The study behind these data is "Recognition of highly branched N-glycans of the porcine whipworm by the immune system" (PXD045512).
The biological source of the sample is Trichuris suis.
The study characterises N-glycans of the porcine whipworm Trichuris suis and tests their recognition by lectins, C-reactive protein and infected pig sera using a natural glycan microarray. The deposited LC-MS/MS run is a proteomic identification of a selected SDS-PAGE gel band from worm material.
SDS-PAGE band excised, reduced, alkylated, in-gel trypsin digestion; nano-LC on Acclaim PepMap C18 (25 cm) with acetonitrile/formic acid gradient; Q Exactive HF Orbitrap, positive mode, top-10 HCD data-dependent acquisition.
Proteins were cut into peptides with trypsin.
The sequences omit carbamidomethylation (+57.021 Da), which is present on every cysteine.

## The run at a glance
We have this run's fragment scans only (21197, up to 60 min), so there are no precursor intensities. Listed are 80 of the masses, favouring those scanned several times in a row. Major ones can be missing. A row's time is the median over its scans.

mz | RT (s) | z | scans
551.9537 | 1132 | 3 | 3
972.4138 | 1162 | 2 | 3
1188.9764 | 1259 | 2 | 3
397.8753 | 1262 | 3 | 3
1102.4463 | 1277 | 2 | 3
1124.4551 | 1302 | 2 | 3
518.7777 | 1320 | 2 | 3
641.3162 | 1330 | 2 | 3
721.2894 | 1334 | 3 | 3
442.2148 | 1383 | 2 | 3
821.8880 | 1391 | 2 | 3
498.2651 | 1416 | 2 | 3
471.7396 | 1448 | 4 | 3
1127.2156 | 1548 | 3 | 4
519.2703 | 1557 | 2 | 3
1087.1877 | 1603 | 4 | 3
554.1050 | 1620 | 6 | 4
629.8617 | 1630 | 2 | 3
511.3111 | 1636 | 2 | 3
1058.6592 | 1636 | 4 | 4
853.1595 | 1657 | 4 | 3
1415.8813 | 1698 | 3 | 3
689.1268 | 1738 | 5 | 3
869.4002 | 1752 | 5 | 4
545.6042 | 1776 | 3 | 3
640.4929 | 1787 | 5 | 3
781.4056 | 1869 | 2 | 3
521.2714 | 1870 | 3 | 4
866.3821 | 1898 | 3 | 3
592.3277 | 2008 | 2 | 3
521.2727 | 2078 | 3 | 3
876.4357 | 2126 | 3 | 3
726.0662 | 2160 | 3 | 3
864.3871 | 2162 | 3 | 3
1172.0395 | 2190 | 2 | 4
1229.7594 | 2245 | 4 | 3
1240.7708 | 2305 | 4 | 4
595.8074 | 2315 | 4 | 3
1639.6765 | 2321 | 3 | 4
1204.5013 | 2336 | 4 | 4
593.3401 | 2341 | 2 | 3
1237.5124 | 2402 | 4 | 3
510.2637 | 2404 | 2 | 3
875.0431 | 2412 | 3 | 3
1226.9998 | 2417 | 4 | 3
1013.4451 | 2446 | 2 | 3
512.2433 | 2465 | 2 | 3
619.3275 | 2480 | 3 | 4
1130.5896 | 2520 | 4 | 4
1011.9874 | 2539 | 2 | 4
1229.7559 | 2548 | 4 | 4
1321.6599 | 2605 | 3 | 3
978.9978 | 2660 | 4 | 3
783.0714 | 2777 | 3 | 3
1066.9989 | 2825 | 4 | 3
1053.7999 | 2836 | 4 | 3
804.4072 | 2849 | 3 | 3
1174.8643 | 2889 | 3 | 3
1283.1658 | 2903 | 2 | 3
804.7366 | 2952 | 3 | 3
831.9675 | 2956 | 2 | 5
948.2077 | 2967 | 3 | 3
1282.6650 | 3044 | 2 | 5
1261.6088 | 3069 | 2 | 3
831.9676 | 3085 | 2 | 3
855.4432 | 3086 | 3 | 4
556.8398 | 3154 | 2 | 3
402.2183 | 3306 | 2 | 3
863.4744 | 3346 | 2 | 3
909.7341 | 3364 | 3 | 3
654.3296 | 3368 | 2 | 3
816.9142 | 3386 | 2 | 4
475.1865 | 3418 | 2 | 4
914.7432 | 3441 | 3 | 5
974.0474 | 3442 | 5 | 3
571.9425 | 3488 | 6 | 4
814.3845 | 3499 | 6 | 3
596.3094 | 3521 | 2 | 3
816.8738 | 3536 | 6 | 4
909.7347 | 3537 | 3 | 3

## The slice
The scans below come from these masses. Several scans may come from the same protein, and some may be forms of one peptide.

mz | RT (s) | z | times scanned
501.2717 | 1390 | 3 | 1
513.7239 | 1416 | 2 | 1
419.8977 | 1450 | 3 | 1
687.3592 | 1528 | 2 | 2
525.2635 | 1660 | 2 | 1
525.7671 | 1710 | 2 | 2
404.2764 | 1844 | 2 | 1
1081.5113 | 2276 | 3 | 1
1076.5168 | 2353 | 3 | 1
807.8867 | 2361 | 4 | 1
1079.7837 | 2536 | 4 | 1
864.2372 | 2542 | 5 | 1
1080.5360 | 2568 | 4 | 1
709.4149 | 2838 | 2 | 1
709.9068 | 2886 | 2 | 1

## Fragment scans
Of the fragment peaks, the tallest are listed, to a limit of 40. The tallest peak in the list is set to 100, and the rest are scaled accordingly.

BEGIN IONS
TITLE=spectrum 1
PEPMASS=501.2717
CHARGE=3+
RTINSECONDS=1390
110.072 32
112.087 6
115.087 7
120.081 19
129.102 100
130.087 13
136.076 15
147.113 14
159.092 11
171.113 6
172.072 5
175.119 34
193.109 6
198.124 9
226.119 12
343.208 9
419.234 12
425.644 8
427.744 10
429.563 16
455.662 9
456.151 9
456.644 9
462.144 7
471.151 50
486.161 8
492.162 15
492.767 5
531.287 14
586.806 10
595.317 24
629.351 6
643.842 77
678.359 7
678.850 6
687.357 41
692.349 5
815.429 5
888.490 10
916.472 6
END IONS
Peaks accounted for: 175.119 = y(1); 343.208 = y(3); 531.287 = y(8)++; 595.317 = y(9)++; 643.842 = y(10)++; 429.563 = y(10)+++; 687.357 = y(11)++; 629.351 = y(5)-NH3; 815.429 = y(6)-NH3; 916.472 = y(7)-NH3; 586.806 = y(9)-NH3++; 678.359 = y(11)-H2O++; 678.850 = y(11)-NH3++; 198.124 = b(2)-H2O; 226.119 = PQ internal; 112.087 = immonium R-NH3; 120.081 = immonium F; 159.092 = immonium W
Putative IDs:
1. KSPQQTWFRPAR (0.99)
Source protein: Strictosidine synthase conserved region domain-containing protein (M513_07435, A0A085NCC8)

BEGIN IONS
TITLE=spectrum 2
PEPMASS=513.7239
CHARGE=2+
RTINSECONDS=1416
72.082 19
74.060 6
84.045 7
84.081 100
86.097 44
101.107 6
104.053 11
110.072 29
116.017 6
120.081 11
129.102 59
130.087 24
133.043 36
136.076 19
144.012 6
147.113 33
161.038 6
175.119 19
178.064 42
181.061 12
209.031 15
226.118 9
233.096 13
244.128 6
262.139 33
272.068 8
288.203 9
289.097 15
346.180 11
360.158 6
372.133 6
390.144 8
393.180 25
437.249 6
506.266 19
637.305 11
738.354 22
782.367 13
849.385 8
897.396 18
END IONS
Peaks accounted for: 147.113 = y(1); 262.139 = y(2); 393.180 = y(3); 506.266 = y(4); 637.305 = y(5); 738.354 = y(6); 289.097 = b(2); 390.144 = b(3); 129.102 = y(1)-H2O; 130.087 = y(1)-NH3; 244.128 = y(2)-H2O; 849.385 = y(7)-NH3; 272.068 = b(2)-NH3; 372.133 = b(3)-H2O; 133.043 = a(1); 233.096 = TM internal; 346.180 = TML internal; 360.158 = LMD internal; 74.060 = immonium T; 84.045 = immonium Q-NH3; 84.081 = immonium K-NH3; 86.097 = immonium L/I; 101.107 = immonium K; 104.053 = immonium M
Putative IDs:
1. CQTMLMDK (0.99)
Source protein: Strictosidine synthase conserved region domain-containing protein (M513_07435, A0A085NCC8)

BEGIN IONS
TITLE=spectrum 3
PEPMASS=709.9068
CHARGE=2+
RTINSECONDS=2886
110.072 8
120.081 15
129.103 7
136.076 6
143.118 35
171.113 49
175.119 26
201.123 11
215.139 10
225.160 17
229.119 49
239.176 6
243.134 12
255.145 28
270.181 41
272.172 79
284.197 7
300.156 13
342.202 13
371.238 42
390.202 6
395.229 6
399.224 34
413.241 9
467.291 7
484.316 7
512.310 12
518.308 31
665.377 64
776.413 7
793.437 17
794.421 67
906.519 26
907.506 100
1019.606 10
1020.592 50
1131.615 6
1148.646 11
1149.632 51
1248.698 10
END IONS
Peaks accounted for: 175.119 = y(1); 272.172 = y(2); 371.238 = y(3); 518.308 = y(4); 665.377 = y(5); 794.421 = y(6); 907.506 = y(7); 1020.592 = y(8); 1149.632 = y(9); 1248.698 = y(10); 171.113 = b(2); 270.181 = b(3); 399.224 = b(4); 512.310 = b(5); 255.145 = y(2)-NH3; 1131.615 = y(9)-H2O; 143.118 = a(2); 484.316 = a(5); 201.123 = VE-CO internal; 215.139 = EI-CO internal; 229.119 = VE internal; 243.134 = EI internal; 342.202 = LVE internal; 390.202 = LQ(deam)F internal; 120.081 = immonium F
Putative IDs:
1. GLVEILQ(deam)FFVPR (0.98)
Source protein: Coronin (M514_12832, A0A085MYA5)

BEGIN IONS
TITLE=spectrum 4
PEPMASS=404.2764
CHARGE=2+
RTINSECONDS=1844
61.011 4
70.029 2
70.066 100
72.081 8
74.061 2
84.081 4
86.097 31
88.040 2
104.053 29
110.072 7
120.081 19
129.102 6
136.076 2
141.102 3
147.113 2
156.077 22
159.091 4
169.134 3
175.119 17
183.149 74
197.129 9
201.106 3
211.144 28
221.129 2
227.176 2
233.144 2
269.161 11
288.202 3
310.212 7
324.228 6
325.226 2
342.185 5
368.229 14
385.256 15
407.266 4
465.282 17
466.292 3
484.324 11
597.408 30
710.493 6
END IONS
Peaks accounted for: 175.119 = y(1); 288.202 = y(2); 385.256 = y(3); 484.324 = y(4); 597.408 = y(5); 710.493 = y(6); 211.144 = b(2); 324.228 = b(3); 368.229 = y(3)-NH3; 183.149 = a(2); 169.134 = VP-CO internal; 197.129 = VP internal; 227.176 = IL internal; 310.212 = LVP internal; 70.066 = immonium P; 72.081 = immonium V; 86.097 = immonium L/I
Putative IDs:
1. PILVPLR (0.99)
Source protein: Coronin (M514_12832, A0A085MYA5)

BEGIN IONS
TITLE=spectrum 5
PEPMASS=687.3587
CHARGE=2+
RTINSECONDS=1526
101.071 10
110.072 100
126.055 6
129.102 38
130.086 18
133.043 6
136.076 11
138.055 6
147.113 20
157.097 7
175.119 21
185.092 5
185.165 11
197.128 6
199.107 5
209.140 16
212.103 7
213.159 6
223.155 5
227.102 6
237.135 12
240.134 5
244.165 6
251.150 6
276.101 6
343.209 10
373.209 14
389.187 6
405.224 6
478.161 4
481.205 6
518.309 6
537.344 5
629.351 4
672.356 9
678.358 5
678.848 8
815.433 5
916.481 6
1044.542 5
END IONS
Peaks accounted for: 175.119 = y(1); 343.209 = y(3); 185.092 = b(2); 629.351 = y(5)-NH3; 815.433 = y(6)-NH3; 916.481 = y(7)-NH3; 1044.542 = y(8)-NH3; 157.097 = a(2); 678.358 = precursor-H2O++; 678.848 = precursor-NH3++; 101.071 = immonium Q
Putative IDs:
1. SPQQTWFRPAR (0.75)
2. none of these (0.25)
Source protein: Strictosidine synthase conserved region domain-containing protein (M513_07435, A0A085NCC8), if the peptide is right

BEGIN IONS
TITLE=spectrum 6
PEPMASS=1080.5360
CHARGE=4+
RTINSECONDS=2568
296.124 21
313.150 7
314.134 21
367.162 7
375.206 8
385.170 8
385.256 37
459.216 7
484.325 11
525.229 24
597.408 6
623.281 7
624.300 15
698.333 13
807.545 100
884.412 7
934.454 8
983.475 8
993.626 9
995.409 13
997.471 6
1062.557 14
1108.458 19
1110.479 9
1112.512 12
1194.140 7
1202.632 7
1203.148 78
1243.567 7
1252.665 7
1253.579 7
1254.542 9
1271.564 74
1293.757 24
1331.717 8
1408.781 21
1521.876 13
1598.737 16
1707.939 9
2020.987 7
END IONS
Peaks accounted for: 385.256 = y(3); 484.325 = y(4); 597.408 = y(5); 807.545 = y(7); 993.626 = y(9); 1293.757 = y(12); 1408.781 = y(13); 1521.876 = y(14); 1707.939 = y(15); 1062.557 = y(19)++; 1203.148 = y(22)++; 1252.665 = y(23)++; 1331.717 = y(25)++; 623.281 = b(5); 995.409 = b(8); 1271.564 = b(10); 1194.140 = y(22)-H2O++; 1254.542 = b(10)-NH3; 1243.567 = a(10); 296.124 = PDT-H2O internal; 314.134 = PDT internal; 385.170 = PDTA internal
Putative IDs:
1. KSEMFQEDLYPDTAGTVPAISAEEWLN(deam)GKDADPILVPLR via the M+2 peak (0.90)
Source protein: Coronin (M514_12832, A0A085MYA5)

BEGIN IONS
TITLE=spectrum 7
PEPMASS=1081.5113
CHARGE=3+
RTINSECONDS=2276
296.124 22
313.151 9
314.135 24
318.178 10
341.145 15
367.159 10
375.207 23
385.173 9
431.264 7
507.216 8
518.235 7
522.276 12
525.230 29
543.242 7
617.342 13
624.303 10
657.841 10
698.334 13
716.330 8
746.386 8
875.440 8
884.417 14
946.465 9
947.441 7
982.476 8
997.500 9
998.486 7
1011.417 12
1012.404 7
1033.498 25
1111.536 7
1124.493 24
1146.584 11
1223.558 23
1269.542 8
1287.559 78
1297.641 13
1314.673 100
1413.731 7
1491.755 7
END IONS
Peaks accounted for: 318.178 = y(3); 431.264 = y(4); 617.342 = y(5); 746.386 = y(6); 946.465 = y(8); 1033.498 = y(9); 1146.584 = y(10); 1314.673 = y(12); 657.841 = y(12)++; 1413.731 = y(13); 1011.417 = b(8); 1124.493 = b(9); 1287.559 = b(10); 1297.641 = y(12)-NH3; 1223.558 = b(10)-CH4SO; 1269.542 = b(10)-H2O; 296.124 = PDT-H2O internal; 314.135 = PDT internal; 385.173 = PDTA internal; 543.242 = PDTAGT internal
Putative IDs:
1. KSEM(ox)FQEDLYPDTAGTVPAISAEEWLNGK (0.90)
Source protein: Coronin (M514_12832, A0A085MYA5)

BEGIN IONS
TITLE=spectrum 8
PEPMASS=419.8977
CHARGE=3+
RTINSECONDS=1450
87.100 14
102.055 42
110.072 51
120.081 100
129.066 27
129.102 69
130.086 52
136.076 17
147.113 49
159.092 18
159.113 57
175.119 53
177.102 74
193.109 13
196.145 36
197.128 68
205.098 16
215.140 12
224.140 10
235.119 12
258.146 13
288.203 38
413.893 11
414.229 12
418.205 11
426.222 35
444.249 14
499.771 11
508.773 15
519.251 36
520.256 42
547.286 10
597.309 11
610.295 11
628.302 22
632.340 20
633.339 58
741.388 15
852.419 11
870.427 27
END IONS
Peaks accounted for: 147.113 = y(1); 444.249 = y(7)++; 508.773 = y(8)++; 129.102 = y(1)-H2O; 130.086 = y(1)-NH3; 258.146 = y(2)-H2O; 499.771 = y(8)-H2O++; 224.140 = b(2)-H2O; 852.419 = b(7)-NH3; 426.222 = b(7)-H2O++; 547.286 = b(9)-H2O++; 413.893 = precursor-H2O+++; 414.229 = precursor-NH3+++; 102.055 = immonium E
Putative IDs:
1. QIELNRDLEK (0.90)
Source protein: Strictosidine synthase conserved region domain-containing protein (M513_07435, A0A085NCC8)

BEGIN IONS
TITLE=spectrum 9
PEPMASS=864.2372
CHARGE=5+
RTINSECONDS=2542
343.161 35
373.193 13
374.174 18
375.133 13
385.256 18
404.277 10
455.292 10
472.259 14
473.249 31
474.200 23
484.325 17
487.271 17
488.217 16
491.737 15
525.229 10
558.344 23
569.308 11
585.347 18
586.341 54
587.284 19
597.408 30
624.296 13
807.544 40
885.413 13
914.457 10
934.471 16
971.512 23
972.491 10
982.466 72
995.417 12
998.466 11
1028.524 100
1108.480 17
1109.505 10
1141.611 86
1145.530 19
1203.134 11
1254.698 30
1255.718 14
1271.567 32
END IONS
Peaks accounted for: 385.256 = y(3); 484.325 = y(4); 597.408 = y(5); 807.544 = y(7); 404.277 = y(7)++; 1203.134 = y(22)++; 995.417 = b(8); 1271.567 = b(10)
Putative IDs:
1. KSEMFQEDLYPDTAGTVPAISAEEWLN(deam)GKDADPILVPLR (0.40)
2. KSEMFQEDLYPDTAGTVPAISAEEWLNGKDADPILVPLR via the M+1 peak (0.20)
3. none of these (0.40)
The 1 Da shift has two readings: isotope or deamidation.
Source protein: Coronin (M514_12832, A0A085MYA5), if the peptide is right

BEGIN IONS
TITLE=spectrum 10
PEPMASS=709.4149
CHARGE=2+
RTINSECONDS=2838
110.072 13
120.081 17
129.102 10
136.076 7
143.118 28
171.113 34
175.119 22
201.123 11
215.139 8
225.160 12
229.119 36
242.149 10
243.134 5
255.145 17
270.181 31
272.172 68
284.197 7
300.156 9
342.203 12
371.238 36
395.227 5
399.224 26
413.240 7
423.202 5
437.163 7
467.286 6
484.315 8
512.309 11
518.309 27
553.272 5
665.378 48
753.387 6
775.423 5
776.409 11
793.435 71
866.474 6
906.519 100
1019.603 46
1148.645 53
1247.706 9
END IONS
Relative to scan 3, this peptide measures about 0.98 Da lighter. Recurring here: scan 3's b(3), b(4), b(5), y(1), y(2), y(3), y(4) and y(5). Moved by the same mass: that scan's y(6) to 793.435, y(7) to 906.519, y(8) to 1019.603, y(9) to 1148.645, y(10) to 1247.706.
Peaks accounted for: 175.119 = y(1); 272.172 = y(2); 371.238 = y(3); 518.309 = y(4); 665.378 = y(5); 793.435 = y(6); 906.519 = y(7); 1019.603 = y(8); 1148.645 = y(9); 1247.706 = y(10); 171.113 = b(2); 270.181 = b(3); 399.224 = b(4); 512.309 = b(5); 255.145 = y(2)-NH3; 776.409 = y(6)-NH3; 143.118 = a(2); 484.315 = a(5); 201.123 = VE-CO internal; 215.139 = EI-CO internal; 229.119 = VE internal; 242.149 = LQ internal; 243.134 = EI internal; 342.203 = LVE internal; 423.202 = QFF internal; 120.081 = immonium F
Putative IDs:
1. GLVEILQFFVPR (0.99)
Source protein: Coronin (M514_12832, A0A085MYA5)

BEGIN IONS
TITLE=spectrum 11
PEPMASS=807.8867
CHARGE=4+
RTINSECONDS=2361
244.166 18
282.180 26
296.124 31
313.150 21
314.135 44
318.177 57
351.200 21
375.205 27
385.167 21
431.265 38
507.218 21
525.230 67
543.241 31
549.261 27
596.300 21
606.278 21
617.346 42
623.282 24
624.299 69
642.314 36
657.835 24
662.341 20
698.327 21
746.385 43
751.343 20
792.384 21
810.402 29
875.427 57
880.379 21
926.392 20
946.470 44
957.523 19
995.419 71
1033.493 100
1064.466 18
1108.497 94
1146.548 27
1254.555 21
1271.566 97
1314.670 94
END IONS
Peaks accounted for: 318.177 = y(3); 431.265 = y(4); 617.346 = y(5); 746.385 = y(6); 875.427 = y(7); 946.470 = y(8); 1033.493 = y(9); 1314.670 = y(12); 657.835 = y(12)++; 623.282 = b(5); 751.343 = b(6); 880.379 = b(7); 995.419 = b(8); 1108.497 = b(9); 1271.566 = b(10); 1254.555 = b(10)-NH3; 282.180 = PAI internal; 296.124 = PDT-H2O internal; 314.135 = PDT internal; 543.241 = PDTAGT internal
Putative IDs:
1. KSEMFQEDLYPDTAGTVPAISAEEWLNGK via the M+2 peak (0.99)
Source protein: Coronin (M514_12832, A0A085MYA5)

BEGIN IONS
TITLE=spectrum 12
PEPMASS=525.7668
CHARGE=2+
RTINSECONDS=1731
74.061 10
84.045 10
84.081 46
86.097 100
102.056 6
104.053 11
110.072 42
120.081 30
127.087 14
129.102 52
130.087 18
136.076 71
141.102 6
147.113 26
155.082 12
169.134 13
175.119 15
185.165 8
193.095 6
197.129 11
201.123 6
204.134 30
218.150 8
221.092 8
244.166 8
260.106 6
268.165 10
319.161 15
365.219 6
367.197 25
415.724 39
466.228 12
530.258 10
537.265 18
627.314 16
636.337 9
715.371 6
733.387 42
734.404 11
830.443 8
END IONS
Peaks accounted for: 147.113 = y(1); 204.134 = y(2); 319.161 = y(3); 466.228 = y(4); 537.265 = y(5); 636.337 = y(6); 733.387 = y(7); 367.197 = y(7)++; 830.443 = y(8); 415.724 = y(8)++; 221.092 = b(2); 129.102 = y(1)-H2O; 130.087 = y(1)-NH3; 715.371 = y(7)-H2O; 193.095 = a(2); 127.087 = GP-CO internal; 155.082 = GP internal; 169.134 = PV-CO internal; 197.129 = PV internal; 268.165 = PVA internal; 365.219 = PPVA internal; 530.258 = PVAFD internal; 627.314 = PPVAFD internal; 84.081 = immonium K-NH3; 120.081 = immonium F; 136.076 = immonium Y
Putative IDs:
1. YGPPVAFDGK (0.99)
Source protein: Strictosidine synthase conserved region domain-containing protein (M513_07435, A0A085NCC8)

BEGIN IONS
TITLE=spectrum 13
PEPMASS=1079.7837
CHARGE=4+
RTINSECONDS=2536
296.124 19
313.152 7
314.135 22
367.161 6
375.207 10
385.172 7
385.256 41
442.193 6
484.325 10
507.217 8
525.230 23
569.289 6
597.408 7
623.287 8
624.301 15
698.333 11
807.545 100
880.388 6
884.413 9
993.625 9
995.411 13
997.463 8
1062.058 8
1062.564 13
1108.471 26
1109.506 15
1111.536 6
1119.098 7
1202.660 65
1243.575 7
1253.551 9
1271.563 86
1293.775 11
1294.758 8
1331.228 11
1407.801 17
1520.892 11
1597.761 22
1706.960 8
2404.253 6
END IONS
Compared with scan 4, this peptide measures about 3508.57 Da heavier. The peaks in common include scan 4's y(3), y(4) and y(5).
Peaks accounted for: 385.256 = y(3); 484.325 = y(4); 597.408 = y(5); 807.545 = y(7); 993.625 = y(9); 1293.775 = y(12); 1407.801 = y(13); 1520.892 = y(14); 1706.960 = y(15); 1062.058 = y(19)++; 2404.253 = y(22); 1202.660 = y(22)++; 1331.228 = y(25)++; 623.287 = b(5); 880.388 = b(7); 995.411 = b(8); 1271.563 = b(10); 1253.551 = b(10)-H2O; 1243.575 = a(10); 296.124 = PDT-H2O internal; 314.135 = PDT internal; 385.172 = PDTA internal; 442.193 = PDTAG internal; 1062.564 = y(19)++ isotope
Putative IDs:
1. KSEMFQEDLYPDTAGTVPAISAEEWLNGKDADPILVPLR (0.90)
Source protein: Coronin (M514_12832, A0A085MYA5)

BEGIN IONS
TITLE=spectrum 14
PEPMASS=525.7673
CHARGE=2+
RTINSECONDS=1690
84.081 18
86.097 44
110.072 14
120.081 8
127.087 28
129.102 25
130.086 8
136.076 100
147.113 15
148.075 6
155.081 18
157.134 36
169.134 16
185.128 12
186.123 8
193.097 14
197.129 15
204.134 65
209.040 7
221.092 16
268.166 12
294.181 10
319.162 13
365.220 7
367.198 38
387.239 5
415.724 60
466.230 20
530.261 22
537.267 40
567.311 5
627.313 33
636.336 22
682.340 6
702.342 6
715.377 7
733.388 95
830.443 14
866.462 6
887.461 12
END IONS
The same precursor as scan 12. Recurring here: that scan's y(3), y(4), y(5), y(6), y(7), y(7)++, y(8) and y(8)++.
Peaks accounted for: 147.113 = y(1); 204.134 = y(2); 319.162 = y(3); 466.230 = y(4); 537.267 = y(5); 636.336 = y(6); 733.388 = y(7); 367.198 = y(7)++; 830.443 = y(8); 415.724 = y(8)++; 887.461 = y(9); 221.092 = b(2); 129.102 = y(1)-H2O; 130.086 = y(1)-NH3; 186.123 = y(2)-H2O; 715.377 = y(7)-H2O; 193.097 = a(2); 127.087 = GP-CO internal; 155.081 = GP internal; 169.134 = PV-CO internal; 197.129 = PV internal; 268.166 = PVA internal; 294.181 = PPV internal; 365.220 = PPVA internal; 530.261 = PVAFD internal; 627.313 = PPVAFD internal; 84.081 = immonium K-NH3; 120.081 = immonium F; 136.076 = immonium Y
Putative IDs:
1. YGPPVAFDGK (0.99)
Source protein: Strictosidine synthase conserved region domain-containing protein (M513_07435, A0A085NCC8)

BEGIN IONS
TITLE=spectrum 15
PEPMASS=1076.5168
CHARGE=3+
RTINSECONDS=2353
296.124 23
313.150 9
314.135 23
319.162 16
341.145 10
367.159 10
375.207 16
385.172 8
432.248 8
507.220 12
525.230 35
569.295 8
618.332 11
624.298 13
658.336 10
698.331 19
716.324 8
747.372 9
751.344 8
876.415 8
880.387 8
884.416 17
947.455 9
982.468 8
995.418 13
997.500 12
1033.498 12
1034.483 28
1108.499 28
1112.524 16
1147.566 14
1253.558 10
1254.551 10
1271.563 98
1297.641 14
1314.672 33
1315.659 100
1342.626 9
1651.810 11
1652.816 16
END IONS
Against scan 13, the neutral mass is about 1088.58 Da lighter. The peaks in common include scan 13's b(7), b(8) and b(10). Shifted by that mass: that scan's y(22) to 1315.659 (y(12) here).
Peaks accounted for: 319.162 = y(3); 432.248 = y(4); 618.332 = y(5); 747.372 = y(6); 876.415 = y(7); 947.455 = y(8); 1034.483 = y(9); 1147.566 = y(10); 1315.659 = y(12); 658.336 = y(12)++; 751.344 = b(6); 880.387 = b(7); 995.418 = b(8); 1108.499 = b(9); 1271.563 = b(10); 1297.641 = y(12)-H2O; 1253.558 = b(10)-H2O; 1254.551 = b(10)-NH3; 296.124 = PDT-H2O internal; 314.135 = PDT internal; 385.172 = PDTA internal; 569.295 = PAISAE internal
Putative IDs:
1. KSEMFQEDLYPDTAGTVPAISAEEWLN(deam)GK (0.95)
Source protein: Coronin (M514_12832, A0A085MYA5)

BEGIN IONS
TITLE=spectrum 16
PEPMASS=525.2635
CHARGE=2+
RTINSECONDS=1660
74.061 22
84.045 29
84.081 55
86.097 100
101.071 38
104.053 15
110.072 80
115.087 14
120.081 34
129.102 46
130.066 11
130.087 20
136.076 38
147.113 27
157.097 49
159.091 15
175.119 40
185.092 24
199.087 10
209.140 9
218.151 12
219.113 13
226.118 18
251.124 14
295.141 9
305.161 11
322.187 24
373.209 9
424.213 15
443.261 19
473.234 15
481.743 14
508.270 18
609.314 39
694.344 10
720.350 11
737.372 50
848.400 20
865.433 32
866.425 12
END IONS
Peaks accounted for: 175.119 = y(1); 322.187 = y(2); 508.270 = y(3); 609.314 = y(4); 305.161 = y(4)++; 737.372 = y(5); 865.433 = y(6); 481.743 = y(7)++; 185.092 = b(2); 720.350 = y(5)-NH3; 848.400 = y(6)-NH3; 424.213 = y(6)-H2O++; 473.234 = y(7)-NH3++; 295.141 = b(3)-H2O; 157.097 = a(2); 226.118 = PQ internal; 74.061 = immonium T; 84.045 = immonium Q-NH3; 101.071 = immonium Q; 120.081 = immonium F; 159.091 = immonium W
Putative IDs:
1. SPQQTWFR (0.99)
Source protein: Strictosidine synthase conserved region domain-containing protein (M513_07435, A0A085NCC8)

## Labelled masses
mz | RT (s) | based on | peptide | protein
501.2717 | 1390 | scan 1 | KSPQQTWFRPAR | Strictosidine synthase conserved region domain-containing protein (A0A085NCC8)
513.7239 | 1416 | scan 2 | CQTMLMDK | Strictosidine synthase conserved region domain-containing protein (A0A085NCC8)
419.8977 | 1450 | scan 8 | QIELNRDLEK | Strictosidine synthase conserved region domain-containing protein (A0A085NCC8)
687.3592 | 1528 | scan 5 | SPQQTWFRPAR (uncertain) | Strictosidine synthase conserved region domain-containing protein (A0A085NCC8), if the peptide is right
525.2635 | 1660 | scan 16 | SPQQTWFR | Strictosidine synthase conserved region domain-containing protein (A0A085NCC8)
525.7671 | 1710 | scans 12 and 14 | YGPPVAFDGK | Strictosidine synthase conserved region domain-containing protein (A0A085NCC8)
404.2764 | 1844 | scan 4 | PILVPLR | Coronin (A0A085MYA5)
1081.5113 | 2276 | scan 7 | KSEM(ox)FQEDLYPDTAGTVPAISAEEWLNGK | Coronin (A0A085MYA5)
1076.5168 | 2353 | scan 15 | KSEMFQEDLYPDTAGTVPAISAEEWLN(deam)GK | Coronin (A0A085MYA5)
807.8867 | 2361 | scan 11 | KSEMFQEDLYPDTAGTVPAISAEEWLNGK via the M+2 peak | Coronin (A0A085MYA5)
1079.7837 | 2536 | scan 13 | KSEMFQEDLYPDTAGTVPAISAEEWLNGKDADPILVPLR | Coronin (A0A085MYA5)
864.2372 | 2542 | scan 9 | KSEMFQEDLYPDTAGTVPAISAEEWLN(deam)GKDADPILVPLR (only a guess) | Coronin (A0A085MYA5), if the peptide is right
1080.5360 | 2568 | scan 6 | KSEMFQEDLYPDTAGTVPAISAEEWLN(deam)GKDADPILVPLR via the M+2 peak | Coronin (A0A085MYA5)
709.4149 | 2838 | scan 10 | GLVEILQFFVPR | Coronin (A0A085MYA5)
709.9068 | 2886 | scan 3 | GLVEILQ(deam)FFVPR | Coronin (A0A085MYA5)

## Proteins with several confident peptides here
- Scans 1, 2, 8, 12, 14 and 16: 5 peptides of Strictosidine synthase conserved region domain-containing protein (M513_07435, A0A085NCC8). These scans cover residues 26-37 and 72-99 of its 660 residues. Scan 5 may belong here too.
- Scans 3, 4, 6, 7, 10, 11, 13 and 15: 4 peptides of Coronin (M514_12832, A0A085MYA5). These scans cover residues 877-927 of its 1299 residues. Scan 9 may belong here too.